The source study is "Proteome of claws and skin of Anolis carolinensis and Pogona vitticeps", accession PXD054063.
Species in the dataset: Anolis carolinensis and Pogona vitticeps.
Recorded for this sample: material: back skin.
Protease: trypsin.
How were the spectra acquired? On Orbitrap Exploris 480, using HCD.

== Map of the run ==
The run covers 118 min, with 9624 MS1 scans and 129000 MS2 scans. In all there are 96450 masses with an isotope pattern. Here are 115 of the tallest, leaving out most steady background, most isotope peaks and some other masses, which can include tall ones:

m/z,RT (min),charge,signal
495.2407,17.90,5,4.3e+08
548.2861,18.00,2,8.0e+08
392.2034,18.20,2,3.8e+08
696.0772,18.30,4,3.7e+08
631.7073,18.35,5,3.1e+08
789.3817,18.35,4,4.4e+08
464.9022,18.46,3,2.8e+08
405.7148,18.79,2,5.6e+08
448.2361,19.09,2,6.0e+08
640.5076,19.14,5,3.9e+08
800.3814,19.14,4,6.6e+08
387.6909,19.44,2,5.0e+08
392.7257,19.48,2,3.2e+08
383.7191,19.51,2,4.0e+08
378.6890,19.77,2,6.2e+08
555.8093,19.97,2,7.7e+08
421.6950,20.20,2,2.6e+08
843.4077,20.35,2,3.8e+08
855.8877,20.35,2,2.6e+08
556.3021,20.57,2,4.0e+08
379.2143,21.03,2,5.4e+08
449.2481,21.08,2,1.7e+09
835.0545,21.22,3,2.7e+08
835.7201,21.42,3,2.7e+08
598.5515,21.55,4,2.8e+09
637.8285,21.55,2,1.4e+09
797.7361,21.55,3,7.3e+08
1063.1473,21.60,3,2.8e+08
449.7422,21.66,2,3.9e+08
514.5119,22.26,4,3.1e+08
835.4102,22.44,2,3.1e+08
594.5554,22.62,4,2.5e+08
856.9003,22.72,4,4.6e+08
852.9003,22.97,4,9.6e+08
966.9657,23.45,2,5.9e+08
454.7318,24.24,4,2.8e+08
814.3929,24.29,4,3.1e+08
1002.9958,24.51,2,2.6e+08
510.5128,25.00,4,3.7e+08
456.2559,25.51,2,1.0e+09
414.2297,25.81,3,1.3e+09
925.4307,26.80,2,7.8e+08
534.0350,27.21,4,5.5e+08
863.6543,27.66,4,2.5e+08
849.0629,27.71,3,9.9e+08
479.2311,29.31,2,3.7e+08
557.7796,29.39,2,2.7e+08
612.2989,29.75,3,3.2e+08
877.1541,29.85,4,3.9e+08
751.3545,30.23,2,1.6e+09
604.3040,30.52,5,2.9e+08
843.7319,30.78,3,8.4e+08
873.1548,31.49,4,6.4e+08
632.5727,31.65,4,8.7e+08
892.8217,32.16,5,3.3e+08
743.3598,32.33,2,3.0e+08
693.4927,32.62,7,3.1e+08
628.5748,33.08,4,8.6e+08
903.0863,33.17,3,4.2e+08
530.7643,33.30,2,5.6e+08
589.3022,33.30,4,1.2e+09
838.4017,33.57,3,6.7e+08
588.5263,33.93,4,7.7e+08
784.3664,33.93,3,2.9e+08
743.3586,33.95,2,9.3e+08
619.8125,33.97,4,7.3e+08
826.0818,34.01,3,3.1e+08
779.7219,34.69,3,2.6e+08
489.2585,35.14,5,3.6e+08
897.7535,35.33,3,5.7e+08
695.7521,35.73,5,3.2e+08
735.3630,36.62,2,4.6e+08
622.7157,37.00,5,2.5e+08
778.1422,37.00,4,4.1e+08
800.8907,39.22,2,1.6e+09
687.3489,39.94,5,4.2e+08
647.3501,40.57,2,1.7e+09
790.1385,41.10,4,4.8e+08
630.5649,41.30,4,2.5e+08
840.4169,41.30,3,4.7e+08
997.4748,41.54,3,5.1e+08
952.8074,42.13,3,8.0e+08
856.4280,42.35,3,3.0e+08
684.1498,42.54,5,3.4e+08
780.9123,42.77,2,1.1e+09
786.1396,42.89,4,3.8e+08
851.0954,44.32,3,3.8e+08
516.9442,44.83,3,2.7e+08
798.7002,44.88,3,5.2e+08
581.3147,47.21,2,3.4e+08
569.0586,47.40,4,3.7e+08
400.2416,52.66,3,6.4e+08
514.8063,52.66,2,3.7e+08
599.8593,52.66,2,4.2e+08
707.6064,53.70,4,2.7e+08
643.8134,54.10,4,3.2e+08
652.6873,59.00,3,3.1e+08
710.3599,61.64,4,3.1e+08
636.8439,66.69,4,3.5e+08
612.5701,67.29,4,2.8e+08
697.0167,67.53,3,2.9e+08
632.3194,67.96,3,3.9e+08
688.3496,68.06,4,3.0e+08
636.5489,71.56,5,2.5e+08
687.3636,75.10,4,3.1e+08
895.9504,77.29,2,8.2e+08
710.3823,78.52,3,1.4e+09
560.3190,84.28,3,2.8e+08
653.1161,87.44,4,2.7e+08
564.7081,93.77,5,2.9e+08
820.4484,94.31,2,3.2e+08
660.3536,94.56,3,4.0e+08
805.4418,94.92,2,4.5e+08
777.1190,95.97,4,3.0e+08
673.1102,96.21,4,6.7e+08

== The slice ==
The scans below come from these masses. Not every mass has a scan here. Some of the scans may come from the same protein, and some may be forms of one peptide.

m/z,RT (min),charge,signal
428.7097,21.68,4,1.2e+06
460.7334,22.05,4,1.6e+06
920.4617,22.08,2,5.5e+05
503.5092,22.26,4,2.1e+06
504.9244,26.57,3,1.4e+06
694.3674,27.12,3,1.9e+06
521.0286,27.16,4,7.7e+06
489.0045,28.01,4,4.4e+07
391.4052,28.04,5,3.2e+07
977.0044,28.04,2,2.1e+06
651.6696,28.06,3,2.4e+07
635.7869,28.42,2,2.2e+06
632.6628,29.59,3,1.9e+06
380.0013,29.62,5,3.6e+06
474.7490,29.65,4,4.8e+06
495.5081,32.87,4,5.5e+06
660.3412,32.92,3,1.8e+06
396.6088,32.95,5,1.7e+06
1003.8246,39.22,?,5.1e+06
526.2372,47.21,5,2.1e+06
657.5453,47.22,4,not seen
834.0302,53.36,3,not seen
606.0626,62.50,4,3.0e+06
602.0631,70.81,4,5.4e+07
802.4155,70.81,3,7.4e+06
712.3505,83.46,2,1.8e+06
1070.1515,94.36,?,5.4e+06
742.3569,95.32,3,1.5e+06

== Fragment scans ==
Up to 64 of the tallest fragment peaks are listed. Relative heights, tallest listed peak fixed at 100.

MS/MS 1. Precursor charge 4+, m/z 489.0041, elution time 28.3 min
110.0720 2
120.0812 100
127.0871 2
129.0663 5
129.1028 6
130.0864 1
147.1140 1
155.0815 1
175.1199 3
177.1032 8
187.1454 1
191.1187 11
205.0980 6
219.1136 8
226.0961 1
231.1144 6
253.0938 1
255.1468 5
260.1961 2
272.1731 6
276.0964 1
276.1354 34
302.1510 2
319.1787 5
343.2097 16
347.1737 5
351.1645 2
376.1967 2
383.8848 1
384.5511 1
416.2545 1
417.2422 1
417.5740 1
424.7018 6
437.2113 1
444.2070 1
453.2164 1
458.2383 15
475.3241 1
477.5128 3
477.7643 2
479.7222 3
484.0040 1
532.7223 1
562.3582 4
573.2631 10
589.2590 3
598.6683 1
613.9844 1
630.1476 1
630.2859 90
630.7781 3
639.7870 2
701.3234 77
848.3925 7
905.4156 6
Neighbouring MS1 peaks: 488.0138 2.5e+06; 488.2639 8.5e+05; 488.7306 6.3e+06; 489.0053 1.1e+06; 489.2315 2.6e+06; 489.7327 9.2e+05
ID: LADHIC[Carbamidomethyl]SHQDTISSKLK (confidence 0.90)
Assigned peaks: {"219.1136": "b4++", "129.1028": "y1-H2O+", "562.3582": "y5+", "630.7781": "b11-H2O++", "589.2590": "b10++", "639.7870": "b11++", "110.0720": "imm H", "260.1961": "y2+", "613.9844": "y16+++", "475.3241": "y4+", "147.1140": "y1+", "130.0864": "y1-NH3+", "437.2113": "b4+"}

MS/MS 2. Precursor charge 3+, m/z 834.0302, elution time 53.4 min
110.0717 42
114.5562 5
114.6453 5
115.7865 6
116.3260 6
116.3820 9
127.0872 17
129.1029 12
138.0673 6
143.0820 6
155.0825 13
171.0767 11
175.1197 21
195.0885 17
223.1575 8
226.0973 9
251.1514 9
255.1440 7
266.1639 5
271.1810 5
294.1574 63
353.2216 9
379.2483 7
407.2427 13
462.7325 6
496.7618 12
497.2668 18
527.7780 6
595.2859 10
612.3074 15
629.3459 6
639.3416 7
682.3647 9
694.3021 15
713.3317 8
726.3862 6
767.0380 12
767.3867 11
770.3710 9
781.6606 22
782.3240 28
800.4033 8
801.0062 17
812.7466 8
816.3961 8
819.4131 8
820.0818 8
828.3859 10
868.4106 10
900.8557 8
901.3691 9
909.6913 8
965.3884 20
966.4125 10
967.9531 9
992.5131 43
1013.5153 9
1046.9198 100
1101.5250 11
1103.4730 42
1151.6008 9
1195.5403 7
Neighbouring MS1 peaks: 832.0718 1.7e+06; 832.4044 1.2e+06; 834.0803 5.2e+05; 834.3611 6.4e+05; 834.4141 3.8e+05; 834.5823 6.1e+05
ID: VGHIYEEC[Carbamidomethyl]C[Carbamidomethyl]RGDTLDC[Carbamidomethyl]MLDR selected as M+1 (confidence 0.90)
Assigned peaks: {"1046.9198": "y16++", "294.1574": "b3+", "1103.4730": "y17++", "110.0717": "imm H", "781.6606": "y18+++", "175.1197": "y1+", "965.3884": "y15++", "195.0885": "GH internal", "694.3021": "y5+", "407.2427": "b4+", "129.1029": "a2+", "828.3859": "b7+", "251.1514": "HI internal", "900.8557": "y14++", "223.1575": "HI-CO internal", "379.2483": "a4+", "266.1639": "a3+"}

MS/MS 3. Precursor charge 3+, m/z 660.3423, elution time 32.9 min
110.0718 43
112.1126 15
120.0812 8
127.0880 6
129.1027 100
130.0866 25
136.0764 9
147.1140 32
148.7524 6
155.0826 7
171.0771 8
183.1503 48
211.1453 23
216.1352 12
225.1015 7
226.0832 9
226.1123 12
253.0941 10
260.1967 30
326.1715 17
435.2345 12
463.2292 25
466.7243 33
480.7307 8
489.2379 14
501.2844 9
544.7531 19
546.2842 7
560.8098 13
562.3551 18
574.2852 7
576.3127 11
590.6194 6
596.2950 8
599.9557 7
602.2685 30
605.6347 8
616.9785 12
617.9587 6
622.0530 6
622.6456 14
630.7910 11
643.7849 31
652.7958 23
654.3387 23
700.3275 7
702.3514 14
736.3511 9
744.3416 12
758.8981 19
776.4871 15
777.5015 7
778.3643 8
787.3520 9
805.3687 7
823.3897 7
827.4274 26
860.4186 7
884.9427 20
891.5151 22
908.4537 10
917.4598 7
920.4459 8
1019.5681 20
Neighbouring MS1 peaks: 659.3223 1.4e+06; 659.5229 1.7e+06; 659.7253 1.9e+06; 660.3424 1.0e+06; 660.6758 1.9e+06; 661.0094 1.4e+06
Compared with scan 1, the neutral mass is about 26.02 Da heavier. The peaks in common include scan 1's y1+, y2+ and y5+. Moved by the same mass, divided by the ion's charge: that scan's b4+ to 463.2292, b10++ to 602.2685, b11++ to 652.7958.
ID: [Delta:H(2)C(2)]-LADHIC[Carbamidomethyl]SHQDTISSKLK (confidence 0.85)
Assigned peaks: {"129.1027": "y1-H2O+", "183.1503": "a2+", "110.0718": "imm H", "147.1140": "y1+", "643.7849": "b11-H2O++", "602.2685": "b10++", "260.1967": "y2+", "827.4274": "y14++", "463.2292": "b4+", "130.0866": "y1-NH3+", "211.1453": "b2+", "652.7958": "b11++", "654.3387": "precursor-H2O+++", "891.5151": "y8+", "1019.5681": "y9+", "884.9427": "y15++", "544.7531": "b9++", "758.8981": "y13++", "562.3551": "y5+", "326.1715": "b3+", "112.1126": "a1+", "776.4871": "y7+", "702.3514": "y12++", "216.1352": "SK internal", "435.2345": "a4+", "744.3416": "b13-NH3++", "576.3127": "b5+", "253.0941": "DH internal", "908.4537": "b16-NH3++", "501.2844": "y9-H2O++", "736.3511": "b6+", "787.3520": "b14-H2O++", "480.7307": "b8++", "920.4459": "y16++", "805.3687": "b7-H2O+", "860.4186": "b15++", "225.1015": "SH internal", "700.3275": "b12-H2O++", "823.3897": "b7+"}

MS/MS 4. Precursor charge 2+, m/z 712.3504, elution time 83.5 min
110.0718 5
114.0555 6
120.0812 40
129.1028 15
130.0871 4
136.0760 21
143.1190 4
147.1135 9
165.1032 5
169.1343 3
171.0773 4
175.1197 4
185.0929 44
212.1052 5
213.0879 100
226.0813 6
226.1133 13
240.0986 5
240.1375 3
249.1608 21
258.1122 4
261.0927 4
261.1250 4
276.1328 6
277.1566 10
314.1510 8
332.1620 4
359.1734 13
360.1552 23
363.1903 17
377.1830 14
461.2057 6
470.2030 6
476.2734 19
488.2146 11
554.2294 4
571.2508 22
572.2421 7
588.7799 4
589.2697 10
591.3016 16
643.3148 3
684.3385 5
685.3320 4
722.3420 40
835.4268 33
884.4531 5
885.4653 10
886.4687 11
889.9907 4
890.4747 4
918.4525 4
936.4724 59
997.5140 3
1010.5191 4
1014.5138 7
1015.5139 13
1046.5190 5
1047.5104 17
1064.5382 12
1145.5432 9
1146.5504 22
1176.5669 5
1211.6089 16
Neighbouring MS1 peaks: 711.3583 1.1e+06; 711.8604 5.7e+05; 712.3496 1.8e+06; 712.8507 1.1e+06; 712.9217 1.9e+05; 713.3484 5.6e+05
ID: [Delta:H(2)C(2)]-ADFQTIMDLSEK (confidence 0.85)
Assigned peaks: {"213.0879": "b2+", "936.4724": "y8+", "185.0929": "a2+", "120.0812": "imm F", "722.3420": "y6+", "835.4268": "y7+", "360.1552": "b3+", "571.2508": "b5-H2O+", "476.2734": "y4+", "363.1903": "y3+", "1047.5104": "y9-NH3+", "591.3016": "y5+", "1211.6089": "y10+", "129.1028": "y1-H2O+", "377.1830": "FQT internal", "359.1734": "FQT-H2O internal", "1064.5382": "y9+", "488.2146": "b4+", "589.2697": "b5+", "147.1135": "y1+", "572.2421": "b5-NH3+", "461.2057": "TIMD internal", "470.2030": "b4-H2O+", "684.3385": "b6-H2O+", "1046.5190": "y9-H2O+", "130.0871": "y1-NH3+", "332.1620": "a3+", "918.4525": "y8-H2O+", "685.3320": "b6-NH3+"}

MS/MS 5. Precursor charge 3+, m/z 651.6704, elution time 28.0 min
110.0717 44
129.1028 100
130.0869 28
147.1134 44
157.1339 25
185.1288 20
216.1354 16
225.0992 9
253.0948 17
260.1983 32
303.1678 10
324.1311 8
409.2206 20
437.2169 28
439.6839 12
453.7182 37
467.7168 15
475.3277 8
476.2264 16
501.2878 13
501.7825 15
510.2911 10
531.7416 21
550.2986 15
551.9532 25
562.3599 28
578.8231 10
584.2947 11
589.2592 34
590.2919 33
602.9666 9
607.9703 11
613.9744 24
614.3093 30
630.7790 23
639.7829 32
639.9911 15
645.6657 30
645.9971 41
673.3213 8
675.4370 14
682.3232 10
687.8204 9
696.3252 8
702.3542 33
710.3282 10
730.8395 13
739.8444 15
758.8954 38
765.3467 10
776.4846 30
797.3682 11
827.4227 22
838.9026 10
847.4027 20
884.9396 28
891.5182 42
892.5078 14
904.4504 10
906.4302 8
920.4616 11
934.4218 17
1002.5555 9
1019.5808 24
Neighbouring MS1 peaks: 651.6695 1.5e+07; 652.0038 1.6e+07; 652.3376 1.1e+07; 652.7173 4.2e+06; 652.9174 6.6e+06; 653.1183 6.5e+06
The same neutral mass as scan 1, at another charge and at about the same time. Recurring here: that scan's b4+, b10++, b11++, y1+, y2+, y4+, y5+ and y16+++.
ID: LADHIC[Carbamidomethyl]SHQDTISSKLK (confidence 0.99)
Assigned peaks: {"129.1028": "y1-H2O+", "110.0717": "imm H", "147.1134": "y1+", "891.5182": "y8+", "645.9971": "precursor-NH3+++", "758.8954": "y13++", "589.2592": "b10++", "590.2919": "y15+++", "702.3542": "y12++", "260.1983": "y2+", "639.7829": "b11++", "776.4846": "y7+", "614.3093": "y16+++ 13C", "645.6657": "precursor-H2O+++", "562.3599": "y5+", "437.2169": "b4+", "884.9396": "y15++", "130.0869": "y1-NH3+", "157.1339": "a2+", "551.9532": "y14+++", "613.9744": "y16+++", "1019.5808": "y9+", "630.7790": "b11-H2O++", "827.4227": "y14++", "531.7416": "b9++", "847.4027": "b15++", "185.1288": "b2+", "409.2206": "a4+", "253.0948": "DH internal", "934.4218": "b8+", "216.1354": "SK internal", "550.2986": "b5+", "467.7168": "b8++", "739.8444": "b13++", "501.7825": "y9-NH3++", "675.4370": "y6+", "501.2878": "y9-H2O++", "730.8395": "b13-H2O++", "920.4616": "y16++", "797.3682": "b7+", "710.3282": "b6+", "510.2911": "y9++", "303.1678": "SSK internal", "578.8231": "y10++", "838.9026": "b15-NH3++", "1002.5555": "y9-NH3+", "225.0992": "SH internal", "687.8204": "b12-NH3++", "696.3252": "b12++", "906.4302": "a8+", "475.3277": "y4+", "324.1311": "ADH internal"}

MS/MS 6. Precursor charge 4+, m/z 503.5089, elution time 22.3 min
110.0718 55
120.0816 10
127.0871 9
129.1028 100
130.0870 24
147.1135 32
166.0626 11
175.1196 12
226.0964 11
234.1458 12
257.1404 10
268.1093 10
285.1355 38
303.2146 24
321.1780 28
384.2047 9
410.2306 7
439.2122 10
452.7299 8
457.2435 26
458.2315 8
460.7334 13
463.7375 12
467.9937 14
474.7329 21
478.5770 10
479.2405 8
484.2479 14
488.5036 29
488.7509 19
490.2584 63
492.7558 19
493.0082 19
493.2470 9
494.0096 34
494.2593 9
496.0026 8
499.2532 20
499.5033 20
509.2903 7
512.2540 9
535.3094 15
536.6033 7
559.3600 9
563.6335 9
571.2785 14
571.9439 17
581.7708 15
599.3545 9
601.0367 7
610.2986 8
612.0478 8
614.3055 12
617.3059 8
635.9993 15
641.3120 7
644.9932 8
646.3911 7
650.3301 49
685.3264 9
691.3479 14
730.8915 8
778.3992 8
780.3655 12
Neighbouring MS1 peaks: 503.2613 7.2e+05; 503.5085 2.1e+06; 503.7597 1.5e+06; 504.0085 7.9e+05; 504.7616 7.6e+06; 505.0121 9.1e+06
ID: K[Carbamyl]KLADHIC[Carbamidomethyl]SHQDTISSK (confidence 0.40); or KK[Carbamyl]LADHIC[Carbamidomethyl]SHQDTISSK (confidence 0.35); or [Carbamyl]-KKLADHIC[Carbamidomethyl]SHQDTISSK (confidence 0.05)
The fragments leave the site open.
Assigned peaks (top candidate): {"129.1028": "y1-H2O+", "110.0718": "imm H", "650.3301": "y6+", "147.1135": "y1+", "321.1780": "y3+", "130.0870": "y1-NH3+", "499.5033": "precursor-NH3++++ 13C", "499.2532": "precursor-NH3++++", "535.3094": "y5+", "581.7708": "y10++", "571.2785": "y15+++", "460.7334": "y16++++", "234.1458": "y2+", "780.3655": "b13-H2O++", "599.3545": "b5+", "458.2315": "y8++", "617.3059": "b10++", "778.3992": "y7+"}

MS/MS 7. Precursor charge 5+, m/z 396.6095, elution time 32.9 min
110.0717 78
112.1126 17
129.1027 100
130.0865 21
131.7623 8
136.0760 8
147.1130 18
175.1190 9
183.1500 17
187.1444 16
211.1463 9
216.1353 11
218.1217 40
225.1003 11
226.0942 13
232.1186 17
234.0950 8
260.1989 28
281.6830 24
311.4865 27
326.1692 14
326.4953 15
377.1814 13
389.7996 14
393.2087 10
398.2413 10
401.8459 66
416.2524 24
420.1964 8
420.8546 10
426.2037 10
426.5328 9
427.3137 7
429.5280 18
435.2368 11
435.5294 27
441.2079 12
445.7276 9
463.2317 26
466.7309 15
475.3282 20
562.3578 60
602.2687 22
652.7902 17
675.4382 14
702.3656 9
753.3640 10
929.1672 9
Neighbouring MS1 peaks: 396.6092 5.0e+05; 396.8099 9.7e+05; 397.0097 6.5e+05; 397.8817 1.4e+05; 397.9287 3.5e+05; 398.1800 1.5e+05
The same neutral mass as scan 3, in a different charge state and at about the same time. The peaks in common include that scan's b2+, b3+, b4+, b10++, b11++, y1+, y2+ and y5+.
ID: [Delta:H(2)C(2)]-LADHIC[Carbamidomethyl]SHQDTISSKLK (confidence 0.85)
Assigned peaks: {"129.1027": "y1-H2O+", "110.0717": "imm H", "401.8459": "b10+++", "562.3578": "y5+", "260.1989": "y2+", "435.5294": "b11+++", "463.2317": "b4+", "281.6830": "y5++", "416.2524": "ISSK internal", "602.2687": "b10++", "130.0865": "y1-NH3+", "475.3282": "y4+", "147.1130": "y1+", "112.1126": "a1+", "183.1500": "a2+", "652.7902": "b11++", "232.1186": "b4++", "675.4382": "y6+", "326.1692": "b3+", "225.1003": "SH internal", "216.1353": "SK internal", "435.2368": "a4+", "211.1463": "b2+"}

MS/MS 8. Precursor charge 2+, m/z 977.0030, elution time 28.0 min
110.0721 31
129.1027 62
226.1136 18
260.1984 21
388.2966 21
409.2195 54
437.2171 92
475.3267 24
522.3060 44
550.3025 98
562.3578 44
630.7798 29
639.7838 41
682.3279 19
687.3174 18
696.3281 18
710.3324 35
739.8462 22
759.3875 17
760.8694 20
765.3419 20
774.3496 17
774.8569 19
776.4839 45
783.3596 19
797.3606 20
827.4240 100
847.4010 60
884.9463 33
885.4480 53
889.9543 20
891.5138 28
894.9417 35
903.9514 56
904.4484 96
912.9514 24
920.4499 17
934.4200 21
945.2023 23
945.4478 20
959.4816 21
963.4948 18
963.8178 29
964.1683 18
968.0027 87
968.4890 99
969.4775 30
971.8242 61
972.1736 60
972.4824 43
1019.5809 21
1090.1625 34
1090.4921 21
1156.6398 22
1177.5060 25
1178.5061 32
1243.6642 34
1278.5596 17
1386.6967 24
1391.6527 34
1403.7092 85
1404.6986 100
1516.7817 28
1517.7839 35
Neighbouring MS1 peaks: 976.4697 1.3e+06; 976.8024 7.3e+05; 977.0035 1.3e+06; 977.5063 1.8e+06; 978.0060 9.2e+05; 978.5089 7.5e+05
Same neutral mass as scan 5, in a different charge state and at about the same time. Shared peaks include that scan's y4+, y5+, y7+, y8+, y9+, y14++, y15++ and y16++.
ID: LADHIC[Carbamidomethyl]SHQDTISSKLK (confidence 0.99)
Assigned peaks: {"827.4240": "y14++", "968.4890": "precursor-NH3++", "550.3025": "b5+", "904.4484": "b16++ 13C", "437.2171": "b4+", "968.0027": "precursor-H2O++", "1403.7092": "y12+", "129.1027": "y1-H2O+", "847.4010": "b15++", "903.9514": "b16++", "409.2195": "a4+", "885.4480": "y15++ 13C", "776.4839": "y7+", "562.3578": "y5+", "522.3060": "a5+", "639.7838": "b11++", "710.3324": "b6+", "1517.7839": "y13+ 13C", "894.9417": "b16-H2O++", "1391.6527": "b12+", "1243.6642": "y11+", "884.9463": "y15++", "1178.5061": "b10+ 13C", "110.0721": "imm H", "630.7798": "b11-H2O++", "1516.7817": "y13+", "891.5138": "y8+", "1177.5060": "b10+", "1386.6967": "y12-NH3+", "475.3267": "y4+", "739.8462": "b13++", "1156.6398": "y10+", "388.2966": "y3+", "260.1984": "y2+", "1019.5809": "y9+", "934.4200": "b8+", "797.3606": "b7+", "783.3596": "b14++", "774.8569": "b14-NH3++", "687.3174": "b12-H2O++", "696.3281": "b12++", "920.4499": "y16++", "1278.5596": "b11+", "774.3496": "b14-H2O++"}

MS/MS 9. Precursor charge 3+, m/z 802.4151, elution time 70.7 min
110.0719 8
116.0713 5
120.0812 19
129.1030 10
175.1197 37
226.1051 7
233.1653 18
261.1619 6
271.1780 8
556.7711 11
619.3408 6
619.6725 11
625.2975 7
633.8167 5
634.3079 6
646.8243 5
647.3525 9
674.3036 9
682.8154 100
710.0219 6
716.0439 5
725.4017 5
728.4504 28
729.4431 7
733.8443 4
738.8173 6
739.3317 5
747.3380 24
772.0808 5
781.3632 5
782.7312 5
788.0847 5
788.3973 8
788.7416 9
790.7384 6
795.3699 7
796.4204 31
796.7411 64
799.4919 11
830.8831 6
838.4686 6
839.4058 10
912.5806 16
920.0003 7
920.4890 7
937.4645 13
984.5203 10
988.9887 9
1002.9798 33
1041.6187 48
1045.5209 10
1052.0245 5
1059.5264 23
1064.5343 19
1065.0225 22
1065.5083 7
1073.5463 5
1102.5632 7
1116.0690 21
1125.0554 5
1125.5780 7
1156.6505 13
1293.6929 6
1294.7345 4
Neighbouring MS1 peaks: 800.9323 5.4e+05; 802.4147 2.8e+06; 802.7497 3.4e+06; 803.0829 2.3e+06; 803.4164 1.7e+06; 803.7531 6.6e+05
ID: FLC[Carbamidomethyl]EYSRRHDELAPVMLLR (confidence 0.99)
Assigned peaks: {"682.8154": "b10++", "796.7411": "precursor-NH3+++", "1041.6187": "y9+", "175.1197": "y1+", "1002.9798": "b16++", "796.4204": "precursor-H2O+++", "728.4504": "y6+", "747.3380": "b11++", "1059.5264": "b17++", "1116.0690": "b18++", "120.0812": "imm F", "1064.5343": "y17-NH3++", "233.1653": "a2+", "912.5806": "y8+", "1156.6505": "y10+", "937.4645": "b15++", "556.7711": "b8++", "799.4919": "y7+", "984.5203": "y16-NH3++", "839.4058": "b13++", "674.3036": "b10-NH3++", "647.3525": "y11++", "271.1780": "y2-NH3+", "110.0719": "imm H", "795.3699": "b12-NH3++", "625.2975": "b9++", "920.0003": "y15-NH3++", "261.1619": "b2+", "738.8173": "b11-NH3++", "830.8831": "b13-NH3++", "838.4686": "y14-NH3++", "1293.6929": "y11+", "725.4017": "y12++"}

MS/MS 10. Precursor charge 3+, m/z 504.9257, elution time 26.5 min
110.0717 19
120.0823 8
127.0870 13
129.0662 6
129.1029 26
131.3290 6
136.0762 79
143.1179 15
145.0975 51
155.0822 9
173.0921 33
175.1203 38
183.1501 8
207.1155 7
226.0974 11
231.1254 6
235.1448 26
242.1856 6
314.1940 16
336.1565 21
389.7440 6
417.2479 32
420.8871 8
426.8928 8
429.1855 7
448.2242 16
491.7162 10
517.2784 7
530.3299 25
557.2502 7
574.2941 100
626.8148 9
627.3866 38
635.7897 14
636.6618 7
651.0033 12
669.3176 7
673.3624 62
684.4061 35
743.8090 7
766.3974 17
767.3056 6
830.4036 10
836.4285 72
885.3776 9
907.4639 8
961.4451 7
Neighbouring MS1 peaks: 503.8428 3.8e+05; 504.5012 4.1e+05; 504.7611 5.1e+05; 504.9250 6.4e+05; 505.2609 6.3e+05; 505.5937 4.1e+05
ID: LKHC[Carbamidomethyl]C[Carbamidomethyl]EGPILER selected as M+1 (confidence 0.99)
Assigned peaks: {"627.3866": "y5+", "175.1203": "y1+", "684.4061": "y6+", "417.2479": "y3+", "530.3299": "y4+", "110.0717": "imm H", "314.1940": "y5++", "635.7897": "y10++", "491.7162": "b8++", "885.3776": "b7+", "669.3176": "b11++", "242.1856": "b2+"}

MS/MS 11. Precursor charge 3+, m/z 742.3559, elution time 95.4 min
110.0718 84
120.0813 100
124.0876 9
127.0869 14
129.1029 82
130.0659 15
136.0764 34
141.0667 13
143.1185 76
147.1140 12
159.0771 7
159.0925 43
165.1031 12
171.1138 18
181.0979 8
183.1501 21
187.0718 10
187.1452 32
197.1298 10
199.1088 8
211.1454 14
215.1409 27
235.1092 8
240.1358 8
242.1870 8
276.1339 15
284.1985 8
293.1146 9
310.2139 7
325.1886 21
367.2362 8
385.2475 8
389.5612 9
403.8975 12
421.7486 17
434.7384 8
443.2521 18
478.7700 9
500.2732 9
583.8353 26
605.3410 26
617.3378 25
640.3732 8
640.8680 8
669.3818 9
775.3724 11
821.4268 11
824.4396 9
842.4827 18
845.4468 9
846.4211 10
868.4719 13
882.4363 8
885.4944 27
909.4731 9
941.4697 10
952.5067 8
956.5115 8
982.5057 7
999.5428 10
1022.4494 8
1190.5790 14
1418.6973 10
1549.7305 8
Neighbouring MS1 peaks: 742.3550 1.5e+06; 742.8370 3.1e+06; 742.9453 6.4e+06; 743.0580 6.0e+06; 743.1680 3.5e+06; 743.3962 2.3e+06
ID: ADFQTIMDLSEKVGHIYEE (confidence 0.75)
Assigned peaks: {"120.0813": "imm F", "110.0718": "imm H", "136.0764": "imm Y", "1190.5790": "y10+", "775.3724": "y13++", "1418.6973": "y12+", "187.0718": "b2+", "1549.7305": "y13+", "882.4363": "y15++", "159.0771": "a2+"}

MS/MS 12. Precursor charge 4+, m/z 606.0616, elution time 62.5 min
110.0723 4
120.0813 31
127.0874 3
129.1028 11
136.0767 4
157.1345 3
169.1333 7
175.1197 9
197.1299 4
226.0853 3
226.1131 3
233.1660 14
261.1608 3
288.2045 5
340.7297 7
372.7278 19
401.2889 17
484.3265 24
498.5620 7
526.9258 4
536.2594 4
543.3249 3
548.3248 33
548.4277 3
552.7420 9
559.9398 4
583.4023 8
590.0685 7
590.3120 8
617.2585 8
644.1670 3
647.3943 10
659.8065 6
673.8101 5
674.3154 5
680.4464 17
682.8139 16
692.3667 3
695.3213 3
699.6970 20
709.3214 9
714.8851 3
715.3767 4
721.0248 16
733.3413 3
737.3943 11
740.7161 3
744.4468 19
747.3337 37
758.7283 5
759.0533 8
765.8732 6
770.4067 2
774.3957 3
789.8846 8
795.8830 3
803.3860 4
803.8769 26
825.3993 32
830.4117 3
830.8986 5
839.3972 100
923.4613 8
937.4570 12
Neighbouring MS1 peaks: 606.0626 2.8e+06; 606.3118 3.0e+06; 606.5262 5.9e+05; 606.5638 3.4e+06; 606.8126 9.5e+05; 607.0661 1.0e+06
Compared with scan 9, the neutral mass is about 15.99 Da heavier. Recurring here: that scan's b2+, b10++, b11++, b13++, b15++ and y1+. Moved by the same mass: that scan's y6+ to 744.4468.
ID: FLC[Carbamidomethyl]EYSRRHDELAPVM[Oxidation]LLR (confidence 0.99)
Assigned peaks: {"839.3972": "b13++", "747.3337": "b11++", "548.3248": "y4+", "120.0813": "imm F", "803.8769": "b12++", "484.3265": "y4-CH4SO+", "744.4468": "y6+", "372.7278": "y6++", "680.4464": "y6-CH4SO+", "401.2889": "y3+", "721.0248": "y17+++", "682.8139": "b10++", "233.1660": "a2+", "937.4570": "b15++", "647.3943": "y5+", "175.1197": "y1+", "498.5620": "b11+++", "169.1333": "PV-CO internal", "340.7297": "y6-CH4SO++", "758.7283": "y18+++", "288.2045": "y2+", "674.3154": "b16+++", "673.8101": "b10-H2O++", "110.0723": "imm H", "197.1299": "PV internal", "559.9398": "b13+++", "536.2594": "b12+++", "136.0767": "imm Y", "261.1608": "b2+"}

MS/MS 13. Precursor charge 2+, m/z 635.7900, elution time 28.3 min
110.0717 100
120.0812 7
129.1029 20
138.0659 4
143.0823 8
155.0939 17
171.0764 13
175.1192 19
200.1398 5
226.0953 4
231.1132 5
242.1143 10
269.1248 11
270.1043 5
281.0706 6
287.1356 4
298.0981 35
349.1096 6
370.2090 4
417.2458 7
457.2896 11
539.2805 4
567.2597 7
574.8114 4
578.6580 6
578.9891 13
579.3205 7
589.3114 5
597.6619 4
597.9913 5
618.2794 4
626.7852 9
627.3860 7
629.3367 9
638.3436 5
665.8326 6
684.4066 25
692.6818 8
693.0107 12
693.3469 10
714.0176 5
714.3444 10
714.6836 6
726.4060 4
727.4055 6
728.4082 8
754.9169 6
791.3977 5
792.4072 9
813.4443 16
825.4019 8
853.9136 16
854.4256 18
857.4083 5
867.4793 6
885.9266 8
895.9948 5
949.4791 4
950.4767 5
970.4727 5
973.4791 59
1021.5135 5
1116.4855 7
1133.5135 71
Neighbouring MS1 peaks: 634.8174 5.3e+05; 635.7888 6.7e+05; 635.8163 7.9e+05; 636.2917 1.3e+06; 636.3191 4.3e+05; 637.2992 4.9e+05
ID: HC[Carbamidomethyl]C[Carbamidomethyl]EGPILER (confidence 0.99)
Assigned peaks: {"110.0717": "imm H", "1133.5135": "y9+", "973.4791": "y8+", "298.0981": "b2+", "684.4066": "y6+", "175.1192": "y1+", "813.4443": "y7+", "626.7852": "precursor-H2O++", "627.3860": "y5+", "567.2597": "y9++", "417.2458": "y3+", "1116.4855": "y9-NH3+", "270.1043": "a2+", "287.1356": "y2-NH3+"}

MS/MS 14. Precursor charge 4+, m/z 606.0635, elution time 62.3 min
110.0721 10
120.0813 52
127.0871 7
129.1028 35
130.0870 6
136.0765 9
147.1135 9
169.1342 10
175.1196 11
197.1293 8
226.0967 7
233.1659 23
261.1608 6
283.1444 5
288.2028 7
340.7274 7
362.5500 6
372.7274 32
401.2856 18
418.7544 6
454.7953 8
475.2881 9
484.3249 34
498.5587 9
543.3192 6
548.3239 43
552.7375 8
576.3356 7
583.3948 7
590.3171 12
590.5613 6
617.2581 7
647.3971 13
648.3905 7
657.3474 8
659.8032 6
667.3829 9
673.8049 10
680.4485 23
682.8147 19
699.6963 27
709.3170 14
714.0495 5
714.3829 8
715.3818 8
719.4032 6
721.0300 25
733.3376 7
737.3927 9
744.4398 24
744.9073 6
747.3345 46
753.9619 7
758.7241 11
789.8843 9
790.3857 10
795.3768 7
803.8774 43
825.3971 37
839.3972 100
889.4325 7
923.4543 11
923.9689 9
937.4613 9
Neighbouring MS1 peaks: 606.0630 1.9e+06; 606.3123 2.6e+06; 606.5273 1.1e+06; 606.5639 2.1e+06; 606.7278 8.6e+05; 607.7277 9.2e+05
The same precursor as scan 12 and at about the same time. Recurring here: that scan's y2+, y3+, y4+, y5+, y6+, y6++, y17+++ and y18+++.
ID: FLC[Carbamidomethyl]EYSRRHDELAPVM[Oxidation]LLR (confidence 0.99)
Assigned peaks: {"839.3972": "b13++", "120.0813": "imm F", "747.3345": "b11++", "803.8774": "b12++", "548.3239": "y4+", "484.3249": "y4-CH4SO+", "372.7274": "y6++", "721.0300": "y17+++", "744.4398": "y6+", "233.1659": "a2+", "680.4485": "y6-CH4SO+", "682.8147": "b10++", "401.2856": "y3+", "647.3971": "y5+", "175.1196": "y1+", "758.7241": "y18+++", "169.1342": "PV-CO internal", "673.8049": "b10-H2O++", "110.0721": "imm H", "937.4613": "b15++", "136.0765": "imm Y", "498.5587": "b11+++", "197.1293": "PV internal", "583.3948": "y5-CH4SO+", "288.2028": "y2+", "340.7274": "y6-CH4SO++", "261.1608": "b2+"}

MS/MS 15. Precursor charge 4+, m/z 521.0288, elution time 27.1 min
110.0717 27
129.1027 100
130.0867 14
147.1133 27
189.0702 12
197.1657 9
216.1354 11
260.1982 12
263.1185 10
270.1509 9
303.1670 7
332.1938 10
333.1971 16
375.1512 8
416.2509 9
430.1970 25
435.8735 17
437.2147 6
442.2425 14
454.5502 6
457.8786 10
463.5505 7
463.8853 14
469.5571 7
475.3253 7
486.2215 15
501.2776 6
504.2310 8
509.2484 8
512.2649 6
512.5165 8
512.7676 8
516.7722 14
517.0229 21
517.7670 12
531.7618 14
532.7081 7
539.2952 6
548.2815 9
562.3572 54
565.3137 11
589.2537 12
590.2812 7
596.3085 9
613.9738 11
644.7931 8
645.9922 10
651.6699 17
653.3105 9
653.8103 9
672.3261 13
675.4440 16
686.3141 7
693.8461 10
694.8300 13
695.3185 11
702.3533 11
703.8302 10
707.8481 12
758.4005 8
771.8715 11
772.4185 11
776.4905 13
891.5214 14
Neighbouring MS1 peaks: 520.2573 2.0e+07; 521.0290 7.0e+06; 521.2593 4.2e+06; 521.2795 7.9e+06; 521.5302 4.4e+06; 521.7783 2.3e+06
Compared with scan 8, this peptide measures about 128.09 Da heavier. Shared peaks include that scan's y2+, y4+, y5+, y7+ and y8+. Shifted by that mass, divided by the ion's charge: that scan's b4+ to 565.3137 (b5+ here), b11++ to 703.8302 (b12++ here).
ID: KLADHIC[Carbamidomethyl]SHQDTISSKLK (confidence 0.99)
Assigned peaks: {"129.1027": "y1-H2O+", "562.3572": "y5+", "110.0717": "imm H", "147.1133": "y1+", "517.0229": "precursor-NH3++++ 13C", "435.8735": "b11+++", "651.6699": "y17+++", "675.4440": "y6+", "516.7722": "precursor-NH3++++", "531.7618": "b9++", "130.0867": "y1-NH3+", "891.5214": "y8+", "776.4905": "y7+", "694.8300": "b12-H2O++", "260.1982": "y2+", "702.3533": "y12++", "565.3137": "b5+", "216.1354": "SK internal", "613.9738": "y16+++", "695.3185": "b12-NH3++", "693.8461": "y12-NH3++", "703.8302": "b12++", "653.8103": "b11++ 13C", "548.2815": "b5-NH3+", "416.2509": "ISSK internal", "653.3105": "b11++", "644.7931": "b11-NH3++", "469.5571": "b12+++", "475.3253": "y4+", "303.1670": "SSK internal", "437.2147": "LADH internal"}

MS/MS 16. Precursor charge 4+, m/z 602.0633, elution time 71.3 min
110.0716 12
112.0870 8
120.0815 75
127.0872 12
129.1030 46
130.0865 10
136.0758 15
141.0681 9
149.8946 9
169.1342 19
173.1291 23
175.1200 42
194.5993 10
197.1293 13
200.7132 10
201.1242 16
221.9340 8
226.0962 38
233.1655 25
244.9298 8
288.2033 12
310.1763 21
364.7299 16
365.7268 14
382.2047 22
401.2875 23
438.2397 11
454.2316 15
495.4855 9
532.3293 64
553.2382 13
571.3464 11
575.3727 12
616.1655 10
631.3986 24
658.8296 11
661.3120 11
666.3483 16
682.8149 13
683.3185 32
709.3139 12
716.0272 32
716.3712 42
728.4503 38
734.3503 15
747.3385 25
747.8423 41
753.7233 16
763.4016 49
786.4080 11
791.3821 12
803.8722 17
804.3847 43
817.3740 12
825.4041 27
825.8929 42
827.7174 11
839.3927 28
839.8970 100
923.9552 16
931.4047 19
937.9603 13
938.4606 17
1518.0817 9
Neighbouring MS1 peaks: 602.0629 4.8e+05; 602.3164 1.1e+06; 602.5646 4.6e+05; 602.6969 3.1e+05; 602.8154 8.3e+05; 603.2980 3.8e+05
Same neutral mass as scan 9, at another charge. Shared peaks include scan 9's b10++, b11++, b13++, y1+ and y6+.
ID: FLC[Carbamidomethyl]EYSRRHDELAPVMLLR (confidence 0.99)
Assigned peaks: {"120.0815": "imm F", "532.3293": "y4+", "175.1200": "y1+", "747.8423": "b11++ 13C", "728.4503": "y6+", "839.3927": "b13++", "747.3385": "b11++", "233.1655": "a2+", "631.3986": "y5+", "401.2875": "y3+", "803.8722": "b12++", "364.7299": "y6++", "136.0758": "imm Y", "682.8149": "b10++", "110.0716": "imm H", "288.2033": "y2+", "112.0870": "imm R-NH3"}

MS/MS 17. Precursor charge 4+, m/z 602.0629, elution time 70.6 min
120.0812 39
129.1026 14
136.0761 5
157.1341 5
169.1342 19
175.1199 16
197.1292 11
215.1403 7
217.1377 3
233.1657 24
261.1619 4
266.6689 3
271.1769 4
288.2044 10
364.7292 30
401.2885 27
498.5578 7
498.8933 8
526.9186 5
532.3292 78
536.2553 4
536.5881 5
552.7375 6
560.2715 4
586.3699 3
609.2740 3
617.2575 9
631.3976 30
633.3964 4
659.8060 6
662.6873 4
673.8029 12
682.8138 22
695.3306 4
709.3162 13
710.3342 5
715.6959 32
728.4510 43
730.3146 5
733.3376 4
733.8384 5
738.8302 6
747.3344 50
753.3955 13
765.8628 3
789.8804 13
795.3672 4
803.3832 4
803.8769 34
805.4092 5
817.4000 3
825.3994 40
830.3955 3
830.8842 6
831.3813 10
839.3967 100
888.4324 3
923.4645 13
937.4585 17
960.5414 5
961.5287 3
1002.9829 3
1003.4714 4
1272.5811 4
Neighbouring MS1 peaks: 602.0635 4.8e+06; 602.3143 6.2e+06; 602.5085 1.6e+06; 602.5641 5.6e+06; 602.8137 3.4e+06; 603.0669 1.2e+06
Same neutral mass as scan 9, at another charge and at about the same time. Shared peaks include that scan's b2+, b10++, b11++, b13++, b15++, b16++, y1+ and y6+.
ID: FLC[Carbamidomethyl]EYSRRHDELAPVMLLR (confidence 0.99)
Assigned peaks: {"839.3967": "b13++", "532.3292": "y4+", "747.3344": "b11++", "728.4510": "y6+", "120.0812": "imm F", "803.8769": "b12++", "715.6959": "y17+++", "631.3976": "y5+", "364.7292": "y6++", "401.2885": "y3+", "233.1657": "a2+", "682.8138": "b10++", "169.1342": "PV-CO internal", "937.4585": "b15++", "175.1199": "y1+", "753.3955": "y18+++", "673.8029": "b10-H2O++", "197.1292": "PV internal", "831.3813": "b13-NH3++ 13C", "288.2044": "y2+", "498.8933": "b11+++ 13C", "498.5578": "b11+++", "830.8842": "b13-NH3++", "738.8302": "b11-NH3++", "136.0761": "imm Y", "536.5881": "b12+++ 13C", "536.2553": "b12+++", "271.1769": "y2-NH3+", "261.1619": "b2+", "795.3672": "b12-NH3++", "830.3955": "b13-H2O++", "1002.9829": "b16++", "266.6689": "y4++"}

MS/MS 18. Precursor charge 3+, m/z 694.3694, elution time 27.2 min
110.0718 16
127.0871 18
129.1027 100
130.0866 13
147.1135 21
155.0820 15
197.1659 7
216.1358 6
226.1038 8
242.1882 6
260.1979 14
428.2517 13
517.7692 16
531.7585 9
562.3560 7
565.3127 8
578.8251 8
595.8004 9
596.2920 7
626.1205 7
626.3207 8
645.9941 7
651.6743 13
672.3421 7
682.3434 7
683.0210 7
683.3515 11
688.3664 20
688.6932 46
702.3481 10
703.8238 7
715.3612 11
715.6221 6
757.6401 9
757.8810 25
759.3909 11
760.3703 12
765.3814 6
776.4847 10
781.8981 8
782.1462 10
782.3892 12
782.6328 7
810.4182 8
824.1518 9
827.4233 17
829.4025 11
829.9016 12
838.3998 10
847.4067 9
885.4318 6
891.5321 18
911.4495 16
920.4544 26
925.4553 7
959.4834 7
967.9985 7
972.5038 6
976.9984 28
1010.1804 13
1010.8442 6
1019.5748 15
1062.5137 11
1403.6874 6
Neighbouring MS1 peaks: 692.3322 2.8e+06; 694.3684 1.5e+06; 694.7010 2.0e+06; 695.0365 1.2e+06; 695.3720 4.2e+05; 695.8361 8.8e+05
Same neutral mass as scan 15, in a different charge state and at about the same time. Recurring here: scan 15's b9++, b12++, y1+, y2+, y5+, y7+, y8+ and y12++.
ID: KLADHIC[Carbamidomethyl]SHQDTISSKLK (confidence 0.99)
Assigned peaks: {"129.1027": "y1-H2O+", "688.6932": "precursor-NH3+++", "976.9984": "y17++", "920.4544": "y16++", "147.1135": "y1+", "688.3664": "precursor-H2O+++", "891.5321": "y8+", "827.4233": "y14++", "110.0718": "imm H", "911.4495": "b16++", "1019.5748": "y9+", "260.1979": "y2+", "130.0866": "y1-NH3+", "428.2517": "b4+", "760.3703": "b13++", "1062.5137": "b9+", "702.3481": "y12++", "776.4847": "y7+", "838.3998": "b15-H2O++", "847.4067": "b15++", "595.8004": "b10++", "531.7585": "b9++", "565.3127": "b5+", "578.8251": "y10++", "562.3560": "y5+", "703.8238": "b12++", "959.4834": "b17-NH3++", "967.9985": "b17++", "925.4553": "b8+", "242.1882": "b2+", "1403.6874": "y12+", "216.1358": "SK internal"}

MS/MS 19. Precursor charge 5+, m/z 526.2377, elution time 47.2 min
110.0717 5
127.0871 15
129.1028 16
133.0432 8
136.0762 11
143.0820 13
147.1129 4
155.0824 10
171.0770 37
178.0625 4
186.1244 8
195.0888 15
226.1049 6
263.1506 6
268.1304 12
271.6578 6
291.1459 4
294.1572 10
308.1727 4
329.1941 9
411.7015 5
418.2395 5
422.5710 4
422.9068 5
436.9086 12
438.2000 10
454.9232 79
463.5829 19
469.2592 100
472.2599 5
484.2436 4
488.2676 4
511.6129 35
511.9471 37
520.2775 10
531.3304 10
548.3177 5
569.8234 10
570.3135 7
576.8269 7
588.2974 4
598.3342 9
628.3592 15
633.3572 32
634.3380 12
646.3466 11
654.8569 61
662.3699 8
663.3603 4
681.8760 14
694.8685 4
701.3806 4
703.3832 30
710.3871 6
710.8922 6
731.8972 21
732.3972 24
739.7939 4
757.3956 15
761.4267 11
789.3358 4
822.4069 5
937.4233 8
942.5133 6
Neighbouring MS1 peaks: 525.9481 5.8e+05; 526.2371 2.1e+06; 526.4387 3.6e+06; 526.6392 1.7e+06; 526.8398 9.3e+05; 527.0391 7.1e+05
ID: VGHIYEEC[Carbamidomethyl]C[Carbamidomethyl]RGDTLDC[Carbamidomethyl]MLDRK (confidence 0.90)
Assigned peaks: {"129.1028": "a2+", "136.0762": "imm Y", "531.3304": "y4+", "294.1572": "b3+", "937.4233": "y7+", "133.0432": "imm C(cam)", "662.3699": "y5+", "570.3135": "b5+", "418.2395": "y3+", "110.0717": "imm H", "822.4069": "y6+", "411.7015": "y6++", "147.1129": "y1+", "789.3358": "b13++"}

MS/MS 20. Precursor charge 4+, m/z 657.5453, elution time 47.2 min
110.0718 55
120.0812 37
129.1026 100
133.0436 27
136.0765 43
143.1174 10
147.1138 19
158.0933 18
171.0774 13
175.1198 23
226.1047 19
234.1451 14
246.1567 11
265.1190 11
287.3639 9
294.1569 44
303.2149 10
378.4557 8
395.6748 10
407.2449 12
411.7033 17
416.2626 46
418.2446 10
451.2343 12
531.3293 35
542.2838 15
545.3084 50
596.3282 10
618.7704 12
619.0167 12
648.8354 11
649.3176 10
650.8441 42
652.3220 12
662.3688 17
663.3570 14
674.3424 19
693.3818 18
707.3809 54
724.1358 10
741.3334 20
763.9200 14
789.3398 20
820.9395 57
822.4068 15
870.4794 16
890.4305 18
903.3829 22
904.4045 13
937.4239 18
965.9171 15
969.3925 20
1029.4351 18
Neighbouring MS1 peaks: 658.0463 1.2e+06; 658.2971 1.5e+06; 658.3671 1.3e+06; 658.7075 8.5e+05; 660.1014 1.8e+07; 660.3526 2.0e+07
Same neutral mass as scan 19, in a different charge state and at about the same time. Recurring here: scan 19's b13++, y1+, y3+, y4+, y5+, y6+, y6++ and y7+.
ID: VGHIYEEC[Carbamidomethyl]C[Carbamidomethyl]RGDTLDC[Carbamidomethyl]MLDRK (confidence 0.99)
Assigned peaks: {"129.1026": "a2+", "110.0718": "imm H", "294.1569": "b3+", "136.0765": "imm Y", "531.3293": "y4+", "133.0436": "imm C(cam)", "903.3829": "b15++", "789.3398": "b13++", "147.1138": "y1+", "937.4239": "y7+", "1029.4351": "y16++", "411.7033": "y6++", "662.3688": "y5+", "822.4068": "y6+", "407.2449": "b4+", "303.2149": "y2+", "418.2446": "y3+"}

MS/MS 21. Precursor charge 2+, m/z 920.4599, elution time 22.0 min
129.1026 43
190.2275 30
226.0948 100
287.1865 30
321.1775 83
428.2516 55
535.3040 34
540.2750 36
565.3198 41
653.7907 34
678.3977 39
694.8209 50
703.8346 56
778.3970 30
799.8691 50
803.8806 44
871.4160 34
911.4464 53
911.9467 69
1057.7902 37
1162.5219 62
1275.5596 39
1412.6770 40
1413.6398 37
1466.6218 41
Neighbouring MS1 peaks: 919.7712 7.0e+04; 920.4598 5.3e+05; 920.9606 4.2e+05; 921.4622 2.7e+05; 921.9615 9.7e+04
Against scan 15, this peptide measures about 241.18 Da lighter. The peaks in common include scan 15's b5+ and b12++. Shifted by that mass: scan 15's y5+ to 321.1775 (y3+ here), y7+ to 535.3040 (y5+ here).
ID: KLADHIC[Carbamidomethyl]SHQDTISSK (confidence 0.99)
Assigned peaks: {"321.1775": "y3+", "911.9467": "precursor-NH3++", "1162.5219": "y10+", "703.8346": "b12++", "428.2516": "b4+", "911.4464": "precursor-H2O++", "799.8691": "y14++", "694.8209": "b12-H2O++", "803.8806": "b14++", "129.1026": "y1-H2O+", "565.3198": "b5+", "1412.6770": "y12+", "678.3977": "b6+", "535.3040": "y5+", "778.3970": "y7+"}

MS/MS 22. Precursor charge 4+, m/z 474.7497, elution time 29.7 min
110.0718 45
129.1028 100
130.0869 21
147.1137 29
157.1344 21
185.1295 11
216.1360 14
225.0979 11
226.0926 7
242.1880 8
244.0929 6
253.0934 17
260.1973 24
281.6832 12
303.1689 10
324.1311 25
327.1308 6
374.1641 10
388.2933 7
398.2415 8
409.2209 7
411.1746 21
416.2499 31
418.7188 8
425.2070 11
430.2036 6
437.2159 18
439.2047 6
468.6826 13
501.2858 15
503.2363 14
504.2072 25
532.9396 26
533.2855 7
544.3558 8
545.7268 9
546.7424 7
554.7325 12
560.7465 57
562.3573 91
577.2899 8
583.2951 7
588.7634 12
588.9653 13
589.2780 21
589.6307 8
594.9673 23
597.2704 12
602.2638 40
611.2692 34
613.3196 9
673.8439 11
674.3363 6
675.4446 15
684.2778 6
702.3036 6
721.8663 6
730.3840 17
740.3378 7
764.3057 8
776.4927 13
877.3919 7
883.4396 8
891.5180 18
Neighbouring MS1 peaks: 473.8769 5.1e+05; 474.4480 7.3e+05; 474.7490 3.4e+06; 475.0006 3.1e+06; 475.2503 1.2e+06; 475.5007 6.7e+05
Against scan 1, the neutral mass is about 57.02 Da lighter. Recurring here: that scan's b4+, y1+, y2+ and y5+. Shifted by that mass, divided by the ion's charge: scan 1's b10++ to 560.7465, b11++ to 611.2692, y16+++ to 594.9673.
ID: LADHICSHQDTISSKLK (confidence 0.99)
Assigned peaks: {"129.1028": "y1-H2O+", "562.3573": "y5+", "560.7465": "b10++", "110.0718": "imm H", "602.2638": "b11-H2O++", "611.2692": "b11++", "416.2499": "ISSK internal", "147.1137": "y1+", "532.9396": "y14+++", "324.1311": "ADH internal", "260.1973": "y2+", "594.9673": "y16+++", "130.0869": "y1-NH3+", "157.1344": "a2+", "891.5180": "y8+", "437.2159": "b4+", "730.3840": "y13++", "253.0934": "DH internal", "675.4446": "y6+", "501.2858": "y9-H2O++", "503.2363": "b9++", "216.1360": "SK internal", "776.4927": "y7+", "281.6832": "y5++", "185.1295": "b2+", "225.0979": "SH internal", "673.8439": "y12++", "303.1689": "SSK internal", "374.1641": "b10+++", "883.4396": "y16-NH3++", "544.3558": "y5-H2O+", "242.1880": "y2-H2O+", "877.3919": "b8+", "388.2933": "y3+", "740.3378": "b7+", "409.2209": "a4+", "244.0929": "QD internal", "721.8663": "y13-NH3++", "439.2047": "b8++", "430.2036": "b8-H2O++"}

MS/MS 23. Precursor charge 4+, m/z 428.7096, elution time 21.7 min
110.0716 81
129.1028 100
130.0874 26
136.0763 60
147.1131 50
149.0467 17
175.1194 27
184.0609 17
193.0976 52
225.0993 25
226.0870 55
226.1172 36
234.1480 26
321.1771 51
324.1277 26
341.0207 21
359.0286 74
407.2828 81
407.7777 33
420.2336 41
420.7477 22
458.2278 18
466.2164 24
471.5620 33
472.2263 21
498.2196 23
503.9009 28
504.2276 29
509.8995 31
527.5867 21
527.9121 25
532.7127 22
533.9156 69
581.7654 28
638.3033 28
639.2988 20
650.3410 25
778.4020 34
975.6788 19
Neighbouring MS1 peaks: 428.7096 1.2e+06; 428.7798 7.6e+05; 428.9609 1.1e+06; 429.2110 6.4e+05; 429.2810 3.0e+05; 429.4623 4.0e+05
Against scan 22, this peptide measures about 184.16 Da lighter. The peaks in common include that scan's y1+. Moved by the same mass, divided by the ion's charge: that scan's y12++ to 581.7654 (y10++ here), y13++ to 638.3033 (y11++ here), y14+++ to 471.5620 (y12+++ here).
ID: LADHIC[Carbamidomethyl]SHQDTISSK (confidence 0.99)
Assigned peaks: {"129.1028": "y1-H2O+", "110.0716": "imm H", "321.1771": "y3+", "147.1131": "y1+", "778.4020": "y7+", "471.5620": "y12+++", "509.8995": "y13+++", "581.7654": "y10++", "638.3033": "y11++", "234.1480": "y2+", "130.0874": "y1-NH3+", "650.3410": "y6+", "458.2278": "y8++"}

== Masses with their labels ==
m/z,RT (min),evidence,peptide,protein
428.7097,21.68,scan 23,LADHIC[Carbamidomethyl]SHQDTISSK,Alpha-fetoprotein-like (A0A6J0V7Y0)
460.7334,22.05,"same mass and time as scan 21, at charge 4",KLADHIC[Carbamidomethyl]SHQDTISSK,Alpha-fetoprotein-like (A0A6J0V7Y0)
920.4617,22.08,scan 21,KLADHIC[Carbamidomethyl]SHQDTISSK,Alpha-fetoprotein-like (A0A6J0V7Y0)
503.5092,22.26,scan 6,K[Carbamyl]KLADHIC[Carbamidomethyl]SHQDTISSK (site uncertain),Alpha-fetoprotein-like (A0A6J0V7Y0)
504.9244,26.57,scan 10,LKHC[Carbamidomethyl]C[Carbamidomethyl]EGPILER selected as M+1,Alpha-fetoprotein-like (A0A6J0V7Y0)
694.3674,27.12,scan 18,KLADHIC[Carbamidomethyl]SHQDTISSKLK,Alpha-fetoprotein-like (A0A6J0V7Y0)
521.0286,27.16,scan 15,KLADHIC[Carbamidomethyl]SHQDTISSKLK,Alpha-fetoprotein-like (A0A6J0V7Y0)
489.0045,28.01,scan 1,LADHIC[Carbamidomethyl]SHQDTISSKLK,Alpha-fetoprotein-like (A0A6J0V7Y0)
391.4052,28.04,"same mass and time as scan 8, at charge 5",LADHIC[Carbamidomethyl]SHQDTISSKLK,Alpha-fetoprotein-like (A0A6J0V7Y0)
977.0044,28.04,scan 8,LADHIC[Carbamidomethyl]SHQDTISSKLK,Alpha-fetoprotein-like (A0A6J0V7Y0)
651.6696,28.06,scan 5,LADHIC[Carbamidomethyl]SHQDTISSKLK,Alpha-fetoprotein-like (A0A6J0V7Y0)
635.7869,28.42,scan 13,HC[Carbamidomethyl]C[Carbamidomethyl]EGPILER,Alpha-fetoprotein-like (A0A6J0V7Y0)
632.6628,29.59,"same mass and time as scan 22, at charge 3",LADHICSHQDTISSKLK,Alpha-fetoprotein-like (A0A6J0V7Y0)
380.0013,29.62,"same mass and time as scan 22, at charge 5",LADHICSHQDTISSKLK,Alpha-fetoprotein-like (A0A6J0V7Y0)
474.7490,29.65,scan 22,LADHICSHQDTISSKLK,Alpha-fetoprotein-like (A0A6J0V7Y0)
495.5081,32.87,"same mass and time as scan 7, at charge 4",[Delta:H(2)C(2)]-LADHIC[Carbamidomethyl]SHQDTISSKLK,Alpha-fetoprotein-like (A0A6J0V7Y0)
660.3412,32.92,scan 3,[Delta:H(2)C(2)]-LADHIC[Carbamidomethyl]SHQDTISSKLK,Alpha-fetoprotein-like (A0A6J0V7Y0)
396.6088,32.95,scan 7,[Delta:H(2)C(2)]-LADHIC[Carbamidomethyl]SHQDTISSKLK,Alpha-fetoprotein-like (A0A6J0V7Y0)
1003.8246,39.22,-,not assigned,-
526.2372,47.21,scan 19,VGHIYEEC[Carbamidomethyl]C[Carbamidomethyl]RGDTLDC[Carbamidomethyl]MLDRK,Alpha-fetoprotein-like (A0A6J0V7Y0)
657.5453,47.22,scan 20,VGHIYEEC[Carbamidomethyl]C[Carbamidomethyl]RGDTLDC[Carbamidomethyl]MLDRK,Alpha-fetoprotein-like (A0A6J0V7Y0)
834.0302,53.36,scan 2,VGHIYEEC[Carbamidomethyl]C[Carbamidomethyl]RGDTLDC[Carbamidomethyl]MLDR selected as M+1,Alpha-fetoprotein-like (A0A6J0V7Y0)
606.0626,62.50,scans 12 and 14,FLC[Carbamidomethyl]EYSRRHDELAPVM[Oxidation]LLR,Alpha-fetoprotein-like (A0A6J0V7Y0)
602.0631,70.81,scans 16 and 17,FLC[Carbamidomethyl]EYSRRHDELAPVMLLR,Alpha-fetoprotein-like (A0A6J0V7Y0)
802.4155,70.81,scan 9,FLC[Carbamidomethyl]EYSRRHDELAPVMLLR,Alpha-fetoprotein-like (A0A6J0V7Y0)
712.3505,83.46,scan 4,[Delta:H(2)C(2)]-ADFQTIMDLSEK,Alpha-fetoprotein-like (A0A6J0V7Y0)
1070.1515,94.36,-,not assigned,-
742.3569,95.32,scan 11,ADFQTIMDLSEKVGHIYEE (uncertain),"Alpha-fetoprotein-like (A0A6J0V7Y0), if the peptide is right"

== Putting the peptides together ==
- Scans 1, 2, 3, 4, 5, 6, 7, 8, 9, 10, 12, 13, 14, 15, 16, 17, 18, 19, 20, 21, 22 and 23: 11 peptides of Alpha-fetoprotein-like (LOC110089918, A0A6J0V7Y0). These scans cover residues 253-313 and 357-375 of its 613 residues. Scan 11 may belong here too.